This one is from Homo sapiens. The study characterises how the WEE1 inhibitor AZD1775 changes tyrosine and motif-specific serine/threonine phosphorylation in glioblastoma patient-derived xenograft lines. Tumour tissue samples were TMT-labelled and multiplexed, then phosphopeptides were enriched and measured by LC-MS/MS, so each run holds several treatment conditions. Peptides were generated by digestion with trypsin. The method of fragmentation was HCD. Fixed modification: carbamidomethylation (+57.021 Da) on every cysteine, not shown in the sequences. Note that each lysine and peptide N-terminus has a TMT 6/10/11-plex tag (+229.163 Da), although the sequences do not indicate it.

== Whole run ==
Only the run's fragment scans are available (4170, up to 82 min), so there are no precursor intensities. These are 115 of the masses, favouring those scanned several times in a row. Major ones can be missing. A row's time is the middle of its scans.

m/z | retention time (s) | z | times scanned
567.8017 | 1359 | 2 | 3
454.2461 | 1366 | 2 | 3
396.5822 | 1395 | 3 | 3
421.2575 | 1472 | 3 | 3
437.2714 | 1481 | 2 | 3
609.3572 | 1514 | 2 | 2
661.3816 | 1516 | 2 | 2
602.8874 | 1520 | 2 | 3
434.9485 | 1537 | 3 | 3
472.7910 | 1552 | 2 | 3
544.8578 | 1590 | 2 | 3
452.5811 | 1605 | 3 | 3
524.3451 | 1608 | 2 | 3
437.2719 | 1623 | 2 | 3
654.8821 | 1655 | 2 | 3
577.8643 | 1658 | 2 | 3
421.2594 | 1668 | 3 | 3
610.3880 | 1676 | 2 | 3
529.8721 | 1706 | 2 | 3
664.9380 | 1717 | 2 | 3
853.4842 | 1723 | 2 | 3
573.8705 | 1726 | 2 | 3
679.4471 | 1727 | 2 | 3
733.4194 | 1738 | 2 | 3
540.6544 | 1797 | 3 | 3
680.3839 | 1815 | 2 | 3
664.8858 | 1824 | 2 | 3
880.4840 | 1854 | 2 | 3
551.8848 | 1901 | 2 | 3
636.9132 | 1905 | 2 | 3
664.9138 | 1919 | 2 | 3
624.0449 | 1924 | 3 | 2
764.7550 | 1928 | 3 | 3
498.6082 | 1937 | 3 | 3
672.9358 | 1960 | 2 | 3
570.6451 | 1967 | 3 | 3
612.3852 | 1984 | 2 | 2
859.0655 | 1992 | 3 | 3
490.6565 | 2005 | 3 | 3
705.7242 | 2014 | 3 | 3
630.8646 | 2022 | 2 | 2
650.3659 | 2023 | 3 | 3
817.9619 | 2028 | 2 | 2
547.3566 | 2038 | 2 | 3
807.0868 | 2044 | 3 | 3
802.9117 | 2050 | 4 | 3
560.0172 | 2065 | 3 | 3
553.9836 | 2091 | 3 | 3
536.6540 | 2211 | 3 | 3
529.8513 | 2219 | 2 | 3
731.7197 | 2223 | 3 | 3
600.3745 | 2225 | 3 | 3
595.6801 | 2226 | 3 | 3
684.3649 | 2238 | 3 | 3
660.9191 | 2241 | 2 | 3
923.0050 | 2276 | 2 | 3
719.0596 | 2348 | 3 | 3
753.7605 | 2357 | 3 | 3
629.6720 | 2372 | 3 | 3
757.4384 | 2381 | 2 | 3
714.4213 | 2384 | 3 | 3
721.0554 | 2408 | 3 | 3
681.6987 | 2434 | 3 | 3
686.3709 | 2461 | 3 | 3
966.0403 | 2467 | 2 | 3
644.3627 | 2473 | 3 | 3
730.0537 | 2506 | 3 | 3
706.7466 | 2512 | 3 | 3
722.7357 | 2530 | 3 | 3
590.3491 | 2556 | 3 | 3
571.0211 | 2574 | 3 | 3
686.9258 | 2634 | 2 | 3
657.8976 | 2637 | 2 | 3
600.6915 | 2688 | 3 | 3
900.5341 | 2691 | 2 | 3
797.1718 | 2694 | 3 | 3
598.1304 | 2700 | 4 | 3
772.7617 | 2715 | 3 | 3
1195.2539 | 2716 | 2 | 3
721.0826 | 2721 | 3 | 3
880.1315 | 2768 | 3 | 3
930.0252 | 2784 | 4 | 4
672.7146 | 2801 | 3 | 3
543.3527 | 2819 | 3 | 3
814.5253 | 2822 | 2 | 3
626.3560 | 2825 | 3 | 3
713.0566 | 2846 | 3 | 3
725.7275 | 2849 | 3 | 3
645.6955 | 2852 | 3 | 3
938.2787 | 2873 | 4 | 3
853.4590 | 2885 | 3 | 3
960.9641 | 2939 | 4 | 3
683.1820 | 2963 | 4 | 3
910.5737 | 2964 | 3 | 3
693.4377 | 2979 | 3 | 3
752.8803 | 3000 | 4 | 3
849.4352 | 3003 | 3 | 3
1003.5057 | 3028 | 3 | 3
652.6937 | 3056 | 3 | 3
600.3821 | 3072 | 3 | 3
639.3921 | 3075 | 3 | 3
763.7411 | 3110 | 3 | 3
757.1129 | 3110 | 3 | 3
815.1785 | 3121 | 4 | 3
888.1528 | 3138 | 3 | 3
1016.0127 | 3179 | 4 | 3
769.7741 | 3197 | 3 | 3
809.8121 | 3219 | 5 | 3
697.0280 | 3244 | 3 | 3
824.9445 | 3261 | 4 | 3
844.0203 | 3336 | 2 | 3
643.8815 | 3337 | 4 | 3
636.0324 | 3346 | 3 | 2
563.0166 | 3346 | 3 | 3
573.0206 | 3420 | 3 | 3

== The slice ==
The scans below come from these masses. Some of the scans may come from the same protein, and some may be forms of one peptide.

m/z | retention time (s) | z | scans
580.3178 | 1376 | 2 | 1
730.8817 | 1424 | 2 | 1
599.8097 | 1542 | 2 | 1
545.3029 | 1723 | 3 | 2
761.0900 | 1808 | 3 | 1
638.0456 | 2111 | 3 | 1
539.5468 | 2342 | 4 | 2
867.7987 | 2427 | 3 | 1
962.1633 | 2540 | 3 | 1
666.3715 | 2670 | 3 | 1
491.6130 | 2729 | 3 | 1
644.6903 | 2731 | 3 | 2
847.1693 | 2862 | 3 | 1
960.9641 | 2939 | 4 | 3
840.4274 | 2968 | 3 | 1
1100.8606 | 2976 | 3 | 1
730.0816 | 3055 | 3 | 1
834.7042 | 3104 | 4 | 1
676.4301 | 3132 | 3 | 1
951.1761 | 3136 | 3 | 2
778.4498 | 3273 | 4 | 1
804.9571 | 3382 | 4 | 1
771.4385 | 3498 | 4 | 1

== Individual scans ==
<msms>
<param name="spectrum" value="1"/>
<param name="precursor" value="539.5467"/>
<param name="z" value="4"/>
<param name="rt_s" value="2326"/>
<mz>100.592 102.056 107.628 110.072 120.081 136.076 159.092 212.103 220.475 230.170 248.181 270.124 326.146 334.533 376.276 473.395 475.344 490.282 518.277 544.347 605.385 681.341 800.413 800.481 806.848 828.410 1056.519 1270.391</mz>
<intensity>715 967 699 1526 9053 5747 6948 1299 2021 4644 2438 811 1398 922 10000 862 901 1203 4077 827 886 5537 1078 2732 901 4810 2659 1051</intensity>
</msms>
Explained peaks: 376.276 -> y(1) +K | 475.344 -> y(2) +V | 800.481 -> y(5) +PNN | 518.277 -> b(3) +NSS | 681.341 -> b(4) +Y | 828.410 -> b(5) +F | 1056.519 -> b(7) +VE | 490.282 -> a(3) | 800.413 -> a(5) | 212.103 -> PN internal | 326.146 -> PNN internal | 102.056 -> immonium E | 120.081 -> immonium F | 136.076 -> immonium Y | 159.092 -> immonium W | 230.170 -> intact tag
Rank 1: NSSYFVEWIPNNVK (99%)
Source protein: Tubulin beta-4B chain (TUBB4B, P68371) (or a close relative)

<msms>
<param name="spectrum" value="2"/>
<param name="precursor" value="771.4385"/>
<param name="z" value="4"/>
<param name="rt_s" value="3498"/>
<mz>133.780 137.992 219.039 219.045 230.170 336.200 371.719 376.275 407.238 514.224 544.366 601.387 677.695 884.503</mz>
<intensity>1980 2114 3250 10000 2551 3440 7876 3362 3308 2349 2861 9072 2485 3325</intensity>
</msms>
Explained peaks: 376.275 -> y(1) +K | 544.366 -> y(3) +PA | 601.387 -> y(4) +G | 884.503 -> b(8) | 230.170 -> intact tag
Rank 1: AAEAVAAAVGTGATTAAVMAAAGIAAIGPAK (60%)
Source protein: Microtubule-associated protein 1B (MAP1B, P46821), if the peptide is right

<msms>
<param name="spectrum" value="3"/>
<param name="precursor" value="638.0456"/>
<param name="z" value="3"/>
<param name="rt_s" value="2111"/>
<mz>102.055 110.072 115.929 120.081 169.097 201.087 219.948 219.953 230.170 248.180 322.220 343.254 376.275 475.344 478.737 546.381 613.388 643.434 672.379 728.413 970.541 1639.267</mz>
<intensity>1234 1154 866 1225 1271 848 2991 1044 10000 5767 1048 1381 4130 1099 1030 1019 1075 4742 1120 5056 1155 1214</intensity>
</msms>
Explained peaks: 376.275 -> y(1) +K | 475.344 -> y(2) +V | 546.381 -> y(3) +A | 643.434 -> y(4) +P | 322.220 -> y(4)(2+) | 613.388 -> b(4) | 728.413 -> b(5) +D | 970.541 -> b(7) +IE | 102.055 -> immonium E | 230.170 -> intact tag
Rank 1: NVGLDIEAEVPAVK (99%)
Source protein: T-complex protein 1 subunit theta (CCT8, P50990)

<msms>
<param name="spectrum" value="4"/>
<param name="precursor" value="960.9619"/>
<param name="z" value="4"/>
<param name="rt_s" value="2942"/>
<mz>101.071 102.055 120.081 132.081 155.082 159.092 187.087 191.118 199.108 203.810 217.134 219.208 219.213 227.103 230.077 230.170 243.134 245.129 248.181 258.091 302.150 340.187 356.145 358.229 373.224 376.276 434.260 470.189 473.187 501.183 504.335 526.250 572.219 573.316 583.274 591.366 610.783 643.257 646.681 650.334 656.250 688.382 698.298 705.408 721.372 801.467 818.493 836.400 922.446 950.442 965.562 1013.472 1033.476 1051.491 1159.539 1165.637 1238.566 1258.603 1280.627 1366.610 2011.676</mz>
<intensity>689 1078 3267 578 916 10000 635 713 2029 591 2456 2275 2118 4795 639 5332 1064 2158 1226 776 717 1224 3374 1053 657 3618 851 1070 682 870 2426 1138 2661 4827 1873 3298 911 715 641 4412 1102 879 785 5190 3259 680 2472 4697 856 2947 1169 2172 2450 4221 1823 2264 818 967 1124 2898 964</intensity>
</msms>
Explained peaks: 376.276 -> y(1) +K | 504.335 -> y(2) +Q | 591.366 -> y(3) +S | 705.408 -> y(4) +N | 818.493 -> y(5) +L | 965.562 -> y(6) +F | 1165.637 -> y(8) +EA | 434.260 -> b(2) +GF | 650.334 -> b(4) +TD | 721.372 -> b(5) +A | 836.400 -> b(6) +D | 950.442 -> b(7) +N | 1051.491 -> b(8) +T | 1366.610 -> b(10) +WE | 688.382 -> y(4)-17 | 801.467 -> y(5)-17 | 1033.476 -> b(8)-18 | 922.446 -> a(7) | 199.108 -> EP-28 internal | 227.103 -> EP internal | 230.077 -> DN internal | 243.134 -> EL internal | 258.091 -> CP internal | 340.187 -> PEL internal | 356.145 -> EPE internal | 470.189 -> PEEN internal | 583.274 -> PEENL internal | 698.298 -> PEENLD internal | 101.071 -> immonium Q | 102.055 -> immonium E | 120.081 -> immonium F | 159.092 -> immonium W | 230.170 -> intact tag
Rank 1: GFTDADNTWEPEENLDCPELIEAFLNSQK (99%)
Source protein: Chromobox protein homolog 3 (CBX3, Q13185)

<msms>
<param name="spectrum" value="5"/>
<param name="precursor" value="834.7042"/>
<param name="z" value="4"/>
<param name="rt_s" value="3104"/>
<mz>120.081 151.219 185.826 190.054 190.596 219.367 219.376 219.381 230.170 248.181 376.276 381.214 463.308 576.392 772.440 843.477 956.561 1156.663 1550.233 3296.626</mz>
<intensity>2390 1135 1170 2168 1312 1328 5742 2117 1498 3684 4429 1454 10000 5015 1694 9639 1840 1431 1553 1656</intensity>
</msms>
Explained peaks: 376.276 -> y(1) +K | 463.308 -> y(2) +S | 576.392 -> y(3) +I | 772.440 -> b(5) | 843.477 -> b(6) +A | 956.561 -> b(7) +I | 120.081 -> immonium F | 230.170 -> intact tag
Rank 1: NLVSEAIAAGIFNDLGSGSNIDLCVISK (60%)
Source protein: Proteasome subunit beta type-7 (PSMB7, Q99436), if the peptide is right

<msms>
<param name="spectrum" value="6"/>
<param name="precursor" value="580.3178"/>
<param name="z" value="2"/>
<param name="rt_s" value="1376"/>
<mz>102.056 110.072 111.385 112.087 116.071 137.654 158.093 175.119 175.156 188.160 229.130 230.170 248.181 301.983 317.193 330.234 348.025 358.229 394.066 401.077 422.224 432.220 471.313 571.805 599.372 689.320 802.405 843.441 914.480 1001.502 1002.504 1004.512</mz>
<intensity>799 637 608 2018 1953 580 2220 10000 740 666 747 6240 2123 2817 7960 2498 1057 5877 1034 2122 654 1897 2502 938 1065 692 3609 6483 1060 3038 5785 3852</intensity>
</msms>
Explained peaks: 175.119 -> y(1) +R | 317.193 -> y(3) +AA | 432.220 -> y(4) +D | 689.320 -> y(6) +QE | 802.405 -> y(7) +L | 358.229 -> b(1) +Q | 471.313 -> b(2) +L | 599.372 -> b(3) +Q | 843.441 -> b(5) +ED | 914.480 -> b(6) +A | 158.093 -> y(1)-17 | 229.130 -> y(2)-17 | 330.234 -> a(1) | 571.805 -> p-17(2+) | 102.056 -> immonium E | 112.087 -> immonium R-17 | 230.170 -> intact tag
Rank 1: QLQEDAAR (99%)
Source protein: Spectrin beta chain, non-erythrocytic 1 (SPTBN1, Q01082)

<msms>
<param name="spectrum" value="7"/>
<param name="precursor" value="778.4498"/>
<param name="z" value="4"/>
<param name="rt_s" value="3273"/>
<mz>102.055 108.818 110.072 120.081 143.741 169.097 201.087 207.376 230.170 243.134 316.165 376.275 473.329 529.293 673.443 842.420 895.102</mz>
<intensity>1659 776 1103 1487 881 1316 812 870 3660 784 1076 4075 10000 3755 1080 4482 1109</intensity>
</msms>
Explained peaks: nothing assigned
Rank 1: unknown

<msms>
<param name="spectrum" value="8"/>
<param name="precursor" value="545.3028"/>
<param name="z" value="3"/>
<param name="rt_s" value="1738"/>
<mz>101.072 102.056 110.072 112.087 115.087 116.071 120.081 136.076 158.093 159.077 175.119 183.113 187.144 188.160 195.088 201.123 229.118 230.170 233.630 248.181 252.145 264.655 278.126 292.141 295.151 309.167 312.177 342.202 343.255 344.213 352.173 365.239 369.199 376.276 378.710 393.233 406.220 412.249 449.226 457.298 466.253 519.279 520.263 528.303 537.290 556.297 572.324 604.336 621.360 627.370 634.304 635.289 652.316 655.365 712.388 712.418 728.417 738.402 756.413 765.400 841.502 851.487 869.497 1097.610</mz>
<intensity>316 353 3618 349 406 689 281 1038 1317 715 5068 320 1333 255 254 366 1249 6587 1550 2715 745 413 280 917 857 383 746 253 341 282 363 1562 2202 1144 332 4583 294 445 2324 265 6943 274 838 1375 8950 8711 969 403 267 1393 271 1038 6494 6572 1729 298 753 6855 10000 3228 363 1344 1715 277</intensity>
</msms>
Explained peaks: 175.119 -> y(1) +R | 312.177 -> y(2) +H | 369.199 -> y(3) +G | 466.253 -> y(4) +P | 233.630 -> y(4)(2+) | 537.290 -> y(5) +A | 652.316 -> y(6) +D | 765.400 -> y(7) +I | 393.233 -> b(1) +Y | 556.297 -> b(2) +Y | 655.365 -> b(3) +V | 756.413 -> b(4) +T | 869.497 -> b(5) +I | 1097.610 -> b(7) +ID | 158.093 -> y(1)-17 | 295.151 -> y(2)-17 | 352.173 -> y(3)-17 | 449.226 -> y(4)-17 | 520.263 -> y(5)-17 | 634.304 -> y(6)-18 | 635.289 -> y(6)-17 | 738.402 -> b(4)-18 | 851.487 -> b(5)-18 | 365.239 -> a(1) | 528.303 -> a(2) | 627.370 -> a(3) | 728.417 -> a(4) | 841.502 -> a(5) | 183.113 -> VT-18 internal | 195.088 -> GH internal | 201.123 -> VT internal | 229.118 -> ID internal | 292.141 -> PGH internal | 342.202 -> IID internal | 110.072 -> immonium H | 112.087 -> immonium R-17 | 136.076 -> immonium Y | 230.170 -> intact tag
Rank 1: YYVTIIDAPGHR (99%)
Source protein: Elongation factor 1-alpha 1 (EEF1A1, P68104) (or a close relative)

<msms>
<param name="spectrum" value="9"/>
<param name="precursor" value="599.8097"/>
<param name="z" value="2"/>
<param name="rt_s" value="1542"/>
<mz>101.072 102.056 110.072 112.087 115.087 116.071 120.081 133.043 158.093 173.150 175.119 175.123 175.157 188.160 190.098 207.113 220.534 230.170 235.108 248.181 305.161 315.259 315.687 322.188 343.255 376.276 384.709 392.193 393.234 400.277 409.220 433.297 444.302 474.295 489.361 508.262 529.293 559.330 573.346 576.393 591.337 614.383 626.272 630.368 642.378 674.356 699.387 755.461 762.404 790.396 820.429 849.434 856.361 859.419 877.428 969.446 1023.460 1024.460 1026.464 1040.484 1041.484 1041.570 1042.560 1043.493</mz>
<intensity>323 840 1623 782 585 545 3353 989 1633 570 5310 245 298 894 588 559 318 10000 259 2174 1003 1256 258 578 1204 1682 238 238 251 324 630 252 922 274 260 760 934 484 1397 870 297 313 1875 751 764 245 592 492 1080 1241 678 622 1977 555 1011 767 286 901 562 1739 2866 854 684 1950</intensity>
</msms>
Explained peaks: 175.119 -> y(1) +R | 322.188 -> y(2) +F | 409.220 -> y(3) +S | 626.272 -> y(5) +GC | 856.361 -> y(7) +TE | 343.255 -> b(1) +L | 444.302 -> b(2) +T | 573.346 -> b(3) +E | 630.368 -> b(4) +G | 790.396 -> b(5) +C | 877.428 -> b(6) +S | 158.093 -> y(1)-17 | 305.161 -> y(2)-17 | 392.193 -> y(3)-17 | 859.419 -> b(6)-18 | 315.259 -> a(1) | 762.404 -> a(5) | 849.434 -> a(6) | 102.056 -> immonium E | 112.087 -> immonium R-17 | 120.081 -> immonium F | 133.043 -> immonium C(cam) | 230.170 -> intact tag
Rank 1: LTEGCSFR (99%)
Source protein: Small ribosomal subunit protein eS27 (RPS27, P42677) (or a close relative)

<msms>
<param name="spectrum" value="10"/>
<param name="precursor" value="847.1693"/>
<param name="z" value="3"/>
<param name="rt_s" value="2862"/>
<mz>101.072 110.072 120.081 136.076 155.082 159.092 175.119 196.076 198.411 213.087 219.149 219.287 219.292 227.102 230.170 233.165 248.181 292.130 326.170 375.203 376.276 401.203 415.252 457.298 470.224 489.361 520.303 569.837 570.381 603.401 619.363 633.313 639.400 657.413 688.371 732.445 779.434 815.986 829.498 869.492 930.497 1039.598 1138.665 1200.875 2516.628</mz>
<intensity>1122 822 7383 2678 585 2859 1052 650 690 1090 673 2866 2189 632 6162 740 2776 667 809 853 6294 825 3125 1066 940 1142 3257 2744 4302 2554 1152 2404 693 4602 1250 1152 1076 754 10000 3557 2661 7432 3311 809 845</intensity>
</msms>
Explained peaks: 376.276 -> y(1) +K | 489.361 -> y(2) +L | 603.401 -> y(3) +N | 732.445 -> y(4) +E | 829.498 -> y(5) +P | 415.252 -> y(5)(2+) | 457.298 -> b(2) +NL | 570.381 -> b(3) +I | 657.413 -> b(4) +S | 869.492 -> b(6) +PD | 1039.598 -> b(8) +LG | 1138.665 -> b(9) +V | 569.837 -> y(8)-17(2+) | 639.400 -> b(4)-18 | 213.087 -> PD internal | 227.102 -> PE internal | 326.170 -> PDL internal | 375.203 -> FLN internal | 120.081 -> immonium F | 230.170 -> intact tag
Rank 1: NLISPDLGVVFLNVPENLK (99%)
Source protein: Microtubule-associated protein 1B (MAP1B, P46821)

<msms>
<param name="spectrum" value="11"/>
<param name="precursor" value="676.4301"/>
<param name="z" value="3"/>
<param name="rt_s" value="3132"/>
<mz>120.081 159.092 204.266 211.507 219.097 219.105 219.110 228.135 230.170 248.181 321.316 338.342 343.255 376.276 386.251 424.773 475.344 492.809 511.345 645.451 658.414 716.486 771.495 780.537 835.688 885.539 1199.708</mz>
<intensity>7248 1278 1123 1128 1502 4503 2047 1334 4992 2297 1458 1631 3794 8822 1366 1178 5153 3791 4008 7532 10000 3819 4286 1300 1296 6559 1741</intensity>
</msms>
Explained peaks: 376.276 -> y(1) +K | 475.344 -> y(2) +V | 645.451 -> y(4) +GL | 716.486 -> y(5) +A | 343.255 -> b(1) +I | 511.345 -> b(3) +PA | 658.414 -> b(4) +F | 771.495 -> b(5) +L | 885.539 -> b(6) +N | 228.135 -> LN internal | 120.081 -> immonium F | 230.170 -> intact tag
Rank 1: IPAFLNVVDIAGLVK (99%)
Source protein: Obg-like ATPase 1 (OLA1, Q9NTK5)

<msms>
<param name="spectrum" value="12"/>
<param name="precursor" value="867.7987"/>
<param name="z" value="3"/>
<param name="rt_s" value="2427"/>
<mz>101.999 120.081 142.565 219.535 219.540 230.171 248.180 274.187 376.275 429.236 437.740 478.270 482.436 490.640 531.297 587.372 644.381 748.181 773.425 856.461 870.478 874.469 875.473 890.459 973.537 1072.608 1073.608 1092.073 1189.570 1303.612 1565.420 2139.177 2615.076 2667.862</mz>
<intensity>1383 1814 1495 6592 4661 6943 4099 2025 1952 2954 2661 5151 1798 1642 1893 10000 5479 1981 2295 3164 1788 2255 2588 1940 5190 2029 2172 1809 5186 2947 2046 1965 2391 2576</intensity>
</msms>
Explained peaks: 274.187 -> y(2) +VR | 890.459 -> y(8) | 1189.570 -> y(11) +PSD | 1303.612 -> y(12) +N | 531.297 -> b(3) +SDV | 644.381 -> b(4) +L | 773.425 -> b(5) +E | 874.469 -> b(6) +T | 973.537 -> b(7) +V | 1072.608 -> b(8) +V | 856.461 -> b(6)-18 | 429.236 -> ETVV internal | 230.171 -> intact tag | 1073.608 -> b(8) 13C
Rank 1: SDVLETVVLINPSDEAVSTEVR (90%)
Source protein: Microtubule-associated protein 1B (MAP1B, P46821)

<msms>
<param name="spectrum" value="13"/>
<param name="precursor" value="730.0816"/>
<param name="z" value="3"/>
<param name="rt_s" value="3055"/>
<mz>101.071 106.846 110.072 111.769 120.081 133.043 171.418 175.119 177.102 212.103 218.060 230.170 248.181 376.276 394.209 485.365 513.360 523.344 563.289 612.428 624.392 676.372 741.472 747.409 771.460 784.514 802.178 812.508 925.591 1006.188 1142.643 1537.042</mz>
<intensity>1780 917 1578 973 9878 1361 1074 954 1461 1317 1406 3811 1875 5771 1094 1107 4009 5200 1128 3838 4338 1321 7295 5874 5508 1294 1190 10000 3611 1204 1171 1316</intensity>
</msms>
Explained peaks: 376.276 -> y(1) +K | 523.344 -> y(2) +F | 624.392 -> y(3) +T | 771.460 -> y(4) +F | 513.360 -> b(3) +IGL | 612.428 -> b(4) +V | 741.472 -> b(5) +E | 812.508 -> b(6) +A | 925.591 -> b(7) +L | 1142.643 -> b(9) +CG | 485.365 -> a(3) | 784.514 -> a(6) | 218.060 -> CG internal | 101.071 -> immonium Q | 120.081 -> immonium F | 133.043 -> immonium C(cam) | 230.170 -> intact tag
Rank 1: IGLVEALCGFQFTFK (99%)
Source protein: DnaJ homolog subfamily A member 2 (DNAJA2, O60884)

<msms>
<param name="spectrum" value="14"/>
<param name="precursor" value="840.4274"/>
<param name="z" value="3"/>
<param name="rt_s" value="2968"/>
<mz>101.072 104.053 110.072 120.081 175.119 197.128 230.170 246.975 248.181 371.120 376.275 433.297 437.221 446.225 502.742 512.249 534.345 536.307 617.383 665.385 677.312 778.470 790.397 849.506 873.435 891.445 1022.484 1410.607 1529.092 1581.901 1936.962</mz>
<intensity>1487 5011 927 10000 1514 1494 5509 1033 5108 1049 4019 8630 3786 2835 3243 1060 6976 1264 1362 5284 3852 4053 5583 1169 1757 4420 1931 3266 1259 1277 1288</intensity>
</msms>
Explained peaks: 376.275 -> y(1) +K | 433.297 -> y(2) +G | 534.345 -> y(3) +T | 665.385 -> y(4) +M | 778.470 -> y(5) +L | 849.506 -> y(6) +A | 677.312 -> b(4) | 790.397 -> b(5) +I | 891.445 -> b(6) +T | 1022.484 -> b(7) +M | 1410.607 -> b(11) | 873.435 -> b(6)-18 | 104.053 -> immonium M | 120.081 -> immonium F | 230.170 -> intact tag
Rank 1: ADCTITMADSDFLALMTGK (99%)
Source protein: Sterol carrier protein 2 (SCP2, P22307)

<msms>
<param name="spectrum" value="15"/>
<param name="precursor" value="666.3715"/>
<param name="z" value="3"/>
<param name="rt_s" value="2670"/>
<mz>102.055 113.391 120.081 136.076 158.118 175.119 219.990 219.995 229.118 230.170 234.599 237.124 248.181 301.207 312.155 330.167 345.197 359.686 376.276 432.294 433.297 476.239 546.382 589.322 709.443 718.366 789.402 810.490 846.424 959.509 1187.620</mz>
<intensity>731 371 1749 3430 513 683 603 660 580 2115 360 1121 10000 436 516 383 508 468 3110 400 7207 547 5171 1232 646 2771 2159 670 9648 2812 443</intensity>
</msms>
Explained peaks: 376.276 -> y(1) +K | 433.297 -> y(2) +G | 546.382 -> y(3) +L | 709.443 -> y(4) +Y | 810.490 -> y(5) +T | 345.197 -> b(1) +D | 476.239 -> b(2) +M | 589.322 -> b(3) +L | 718.366 -> b(4) +E | 789.402 -> b(5) +A | 846.424 -> b(6) +G | 959.509 -> b(7) +I | 1187.620 -> b(9) +LD | 229.118 -> LD internal | 312.155 -> LDT-18 internal | 330.167 -> LDT internal | 102.055 -> immonium E | 136.076 -> immonium Y | 230.170 -> intact tag
Rank 1: DMLEAGILDTYLGK (99%)
Source protein: T-complex protein 1 subunit theta (CCT8, P50990)

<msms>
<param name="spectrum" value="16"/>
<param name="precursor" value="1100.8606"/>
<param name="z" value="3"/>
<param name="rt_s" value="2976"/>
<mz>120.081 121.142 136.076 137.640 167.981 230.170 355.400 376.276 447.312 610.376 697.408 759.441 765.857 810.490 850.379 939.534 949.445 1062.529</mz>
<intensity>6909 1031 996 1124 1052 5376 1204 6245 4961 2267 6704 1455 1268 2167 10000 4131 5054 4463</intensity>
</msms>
Explained peaks: 376.276 -> y(1) +K | 447.312 -> y(2) +A | 610.376 -> y(3) +Y | 697.408 -> y(4) +S | 810.490 -> y(5) +L | 939.534 -> y(6) +E | 850.379 -> b(5) | 949.445 -> b(6) +V | 1062.529 -> b(7) +I | 120.081 -> immonium F | 136.076 -> immonium Y | 230.170 -> intact tag
Rank 1: FDENDVITCFANFESDEVELSYAK (90%)
Source protein: Heterogeneous nuclear ribonucleoprotein U (HNRNPU, Q00839)

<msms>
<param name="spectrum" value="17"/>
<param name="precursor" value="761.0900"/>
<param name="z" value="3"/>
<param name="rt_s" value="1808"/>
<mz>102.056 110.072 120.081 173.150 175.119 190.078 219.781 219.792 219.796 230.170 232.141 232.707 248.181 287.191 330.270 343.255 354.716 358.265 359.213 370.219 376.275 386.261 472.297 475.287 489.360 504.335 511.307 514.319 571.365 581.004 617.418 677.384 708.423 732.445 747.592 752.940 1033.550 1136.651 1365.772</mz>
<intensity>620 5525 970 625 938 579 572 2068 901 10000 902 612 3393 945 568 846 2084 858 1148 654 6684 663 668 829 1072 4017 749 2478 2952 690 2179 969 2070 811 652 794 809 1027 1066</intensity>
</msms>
Explained peaks: 376.275 -> y(1) +K | 504.335 -> y(3) +GA | 617.418 -> y(4) +I | 359.213 -> b(1) +E | 472.297 -> b(2) +I | 571.365 -> b(3) +V | 708.423 -> b(4) +H | 354.716 -> b(4)(2+) | 475.287 -> b(6)(2+) +IQ | 358.265 -> y(1)-18 | 102.056 -> immonium E | 110.072 -> immonium H | 230.170 -> intact tag
Rank 1: EIVHIQAGQCGNQIGAK (50%); alternatively EIVHLQAGQCGNQIGAK (50%)
These differ only by I and L, which have the same mass.
Source protein: Tubulin beta-4B chain (TUBB4B, P68371) (or a close relative)

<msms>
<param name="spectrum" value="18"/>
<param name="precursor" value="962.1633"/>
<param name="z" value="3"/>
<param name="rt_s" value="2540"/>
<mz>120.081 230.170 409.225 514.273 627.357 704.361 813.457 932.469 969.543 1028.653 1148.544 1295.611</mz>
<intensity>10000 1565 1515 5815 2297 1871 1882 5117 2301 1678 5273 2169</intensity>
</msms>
Explained peaks: 514.273 -> y(4) | 627.357 -> y(5) +L | 813.457 -> y(7) +SV | 969.543 -> y(9) +GV | 704.361 -> b(5) | 932.469 -> b(7) +ID | 1148.544 -> b(9) +SE | 1295.611 -> b(10) +F | 120.081 -> immonium F | 230.170 -> intact tag
Rank 1: ASGVCIDSEFFLTTASGVSVLPQNR (90%)
Source protein: Secernin-1 (SCRN1, Q12765)

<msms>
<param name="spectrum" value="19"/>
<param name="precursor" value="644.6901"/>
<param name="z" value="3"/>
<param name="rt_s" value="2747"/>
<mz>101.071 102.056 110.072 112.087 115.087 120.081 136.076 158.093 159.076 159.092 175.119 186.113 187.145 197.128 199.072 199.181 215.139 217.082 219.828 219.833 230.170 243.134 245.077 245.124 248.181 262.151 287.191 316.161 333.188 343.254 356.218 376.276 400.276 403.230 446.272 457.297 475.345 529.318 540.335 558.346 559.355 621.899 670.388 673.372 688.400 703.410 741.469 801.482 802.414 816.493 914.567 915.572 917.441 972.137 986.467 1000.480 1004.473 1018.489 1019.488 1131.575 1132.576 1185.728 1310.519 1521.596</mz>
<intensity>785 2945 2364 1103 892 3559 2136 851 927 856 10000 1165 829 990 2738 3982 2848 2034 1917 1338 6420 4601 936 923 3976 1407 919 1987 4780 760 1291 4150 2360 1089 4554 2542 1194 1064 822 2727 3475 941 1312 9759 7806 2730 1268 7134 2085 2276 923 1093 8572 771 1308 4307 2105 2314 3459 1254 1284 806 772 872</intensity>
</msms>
Explained peaks: 175.119 -> y(1) +R | 262.151 -> y(2) +S | 333.188 -> y(3) +A | 446.272 -> y(4) +L | 559.355 -> y(5) +I | 688.400 -> y(6) +E | 801.482 -> y(7) +I | 914.567 -> y(8) +L | 287.191 -> b(1) +G | 400.276 -> b(2) +L | 457.297 -> b(3) +G | 558.346 -> b(4) +T | 673.372 -> b(5) +D | 802.414 -> b(6) +E | 917.441 -> b(7) +D | 1018.489 -> b(8) +T | 1131.575 -> b(9) +L | 158.093 -> y(1)-17 | 245.124 -> y(2)-17 | 316.161 -> y(3)-17 | 670.388 -> y(6)-18 | 540.335 -> b(4)-18 | 1000.480 -> b(8)-18 | 159.076 -> GT internal | 187.145 -> TL-28 internal | 197.128 -> TL-18 internal | 199.072 -> TD-18 internal | 215.139 -> TL internal | 217.082 -> TD internal | 243.134 -> IE internal | 245.077 -> DE internal | 356.218 -> LIE internal | 102.056 -> immonium E | 112.087 -> immonium R-17 | 230.170 -> intact tag | 1132.576 -> b(9) 13C
Rank 1: GLGTDEDTLIEILASR (99%)
Source protein: Annexin A1 (ANXA1, P04083)

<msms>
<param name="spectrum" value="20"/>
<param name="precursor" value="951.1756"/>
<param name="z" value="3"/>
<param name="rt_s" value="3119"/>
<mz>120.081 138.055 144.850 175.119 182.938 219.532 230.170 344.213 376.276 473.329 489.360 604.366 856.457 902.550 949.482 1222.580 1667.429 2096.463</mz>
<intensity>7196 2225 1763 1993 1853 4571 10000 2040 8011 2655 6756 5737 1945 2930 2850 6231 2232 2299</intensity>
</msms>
Explained peaks: nothing assigned
Rank 1: unidentified

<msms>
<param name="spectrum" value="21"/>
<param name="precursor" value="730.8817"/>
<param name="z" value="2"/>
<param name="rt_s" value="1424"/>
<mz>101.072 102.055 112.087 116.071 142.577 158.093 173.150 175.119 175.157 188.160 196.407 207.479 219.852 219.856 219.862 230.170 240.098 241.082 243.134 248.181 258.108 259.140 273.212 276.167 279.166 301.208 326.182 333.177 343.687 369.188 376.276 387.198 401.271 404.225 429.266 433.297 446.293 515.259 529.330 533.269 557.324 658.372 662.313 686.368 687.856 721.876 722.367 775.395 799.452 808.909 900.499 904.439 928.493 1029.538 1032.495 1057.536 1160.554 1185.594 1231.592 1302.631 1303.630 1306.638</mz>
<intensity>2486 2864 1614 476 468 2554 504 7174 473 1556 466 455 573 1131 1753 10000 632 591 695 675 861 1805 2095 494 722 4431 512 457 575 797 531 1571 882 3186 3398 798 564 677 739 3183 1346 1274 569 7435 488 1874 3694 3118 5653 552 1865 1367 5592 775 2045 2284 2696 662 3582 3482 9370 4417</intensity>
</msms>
Explained peaks: 175.119 -> y(1) +R | 276.167 -> y(2) +T | 404.225 -> y(3) +Q | 533.269 -> y(4) +E | 662.313 -> y(5) +E | 775.395 -> y(6) +L | 904.439 -> y(7) +E | 1032.495 -> y(8) +Q | 1160.554 -> y(9) +Q | 301.208 -> b(1) +A | 429.266 -> b(2) +Q | 557.324 -> b(3) +Q | 686.368 -> b(4) +E | 799.452 -> b(5) +L | 928.493 -> b(6) +E | 1057.536 -> b(7) +E | 1185.594 -> b(8) +Q | 158.093 -> y(1)-17 | 259.140 -> y(2)-17 | 387.198 -> y(3)-17 | 515.259 -> y(4)-18 | 273.212 -> a(1) | 401.271 -> a(2) | 529.330 -> a(3) | 658.372 -> a(4) | 900.499 -> a(6) | 1029.538 -> a(7) | 721.876 -> p-18(2+) | 722.367 -> p-17(2+) | 240.098 -> QE-18 internal | 243.134 -> EL internal | 258.108 -> QE internal | 101.072 -> immonium Q | 102.055 -> immonium E | 112.087 -> immonium R-17 | 230.170 -> intact tag
Rank 1: AQQELEEQTR (99%)
Source protein: Moesin (MSN, P26038)

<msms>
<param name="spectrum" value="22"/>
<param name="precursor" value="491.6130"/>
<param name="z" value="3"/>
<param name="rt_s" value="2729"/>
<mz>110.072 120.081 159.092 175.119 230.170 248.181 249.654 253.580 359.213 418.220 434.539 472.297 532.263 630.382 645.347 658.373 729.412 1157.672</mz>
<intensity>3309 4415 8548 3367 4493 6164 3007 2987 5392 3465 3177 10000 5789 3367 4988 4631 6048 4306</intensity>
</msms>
Explained peaks: 175.119 -> y(1) +R | 418.220 -> y(3) +GW | 532.263 -> y(4) +N | 645.347 -> y(5) +L | 359.213 -> b(1) +E | 472.297 -> b(2) +L | 658.373 -> b(3) +W | 729.412 -> b(4) +A | 630.382 -> a(3) | 159.092 -> immonium W | 230.170 -> intact tag
Rank 1: ELWAVLNGWR (99%)
Source protein: Sorcin (SRI, P30626)

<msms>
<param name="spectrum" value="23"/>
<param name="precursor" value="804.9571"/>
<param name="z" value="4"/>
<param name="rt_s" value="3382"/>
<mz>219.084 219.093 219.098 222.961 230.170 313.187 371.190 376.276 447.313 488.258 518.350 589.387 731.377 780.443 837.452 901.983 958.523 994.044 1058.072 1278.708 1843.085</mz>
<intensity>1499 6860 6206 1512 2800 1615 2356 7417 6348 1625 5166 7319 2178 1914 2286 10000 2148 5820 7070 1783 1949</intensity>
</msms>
Explained peaks: nothing assigned
Rank 1: unidentified

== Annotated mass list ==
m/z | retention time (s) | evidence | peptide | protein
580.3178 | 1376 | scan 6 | QLQEDAAR | SPTBN1
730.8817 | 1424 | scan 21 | AQQELEEQTR | MSN
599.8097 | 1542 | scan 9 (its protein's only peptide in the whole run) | LTEGCSFR | RPS27 (or a close relative) (rests on one peptide)
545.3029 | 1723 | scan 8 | YYVTIIDAPGHR | EEF1A1 (or a close relative)
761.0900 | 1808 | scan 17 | EIVHIQAGQCGNQIGAK (I or L uncertain) | TUBB4B (or a close relative)
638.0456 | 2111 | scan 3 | NVGLDIEAEVPAVK | CCT8
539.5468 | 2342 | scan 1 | NSSYFVEWIPNNVK | TUBB4B (or a close relative)
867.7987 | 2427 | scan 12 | SDVLETVVLINPSDEAVSTEVR | MAP1B
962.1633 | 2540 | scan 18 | ASGVCIDSEFFLTTASGVSVLPQNR | SCRN1
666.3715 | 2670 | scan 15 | DMLEAGILDTYLGK | CCT8
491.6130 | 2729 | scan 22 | ELWAVLNGWR | SRI
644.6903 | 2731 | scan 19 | GLGTDEDTLIEILASR | ANXA1
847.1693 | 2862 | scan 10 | NLISPDLGVVFLNVPENLK | MAP1B
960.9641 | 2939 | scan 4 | GFTDADNTWEPEENLDCPELIEAFLNSQK | CBX3
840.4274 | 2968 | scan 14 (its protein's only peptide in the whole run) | ADCTITMADSDFLALMTGK | SCP2 (rests on one peptide)
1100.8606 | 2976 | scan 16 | FDENDVITCFANFESDEVELSYAK | HNRNPU
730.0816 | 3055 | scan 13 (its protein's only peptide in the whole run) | IGLVEALCGFQFTFK | DNAJA2 (rests on one peptide)
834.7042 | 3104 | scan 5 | NLVSEAIAAGIFNDLGSGSNIDLCVISK (uncertain) | PSMB7, if the peptide is right
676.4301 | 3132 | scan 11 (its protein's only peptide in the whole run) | IPAFLNVVDIAGLVK | OLA1 (rests on one peptide)
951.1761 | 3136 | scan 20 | unassigned | -
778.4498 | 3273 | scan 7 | unassigned | -
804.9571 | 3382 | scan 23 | unassigned | -
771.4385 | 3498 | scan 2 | AAEAVAAAVGTGATTAAVMAAAGIAAIGPAK (uncertain) | MAP1B, if the peptide is right

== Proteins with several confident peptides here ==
- Scans 1 and 17: 2 peptides of Tubulin beta-4B chain (TUBB4B, P68371). These scans cover residues 3-19 and 337-350 of its 445 residues. Each could also come from a close relative.
- Scans 3 and 15: 2 peptides of T-complex protein 1 subunit theta (CCT8, P50990). These scans cover residues 477-504 of its 548 residues.
- Scans 10 and 12: 2 peptides of Microtubule-associated protein 1B (MAP1B, P46821). These scans cover residues 104-125 and 348-366 of its 2468 residues. Scan 2 may belong here too.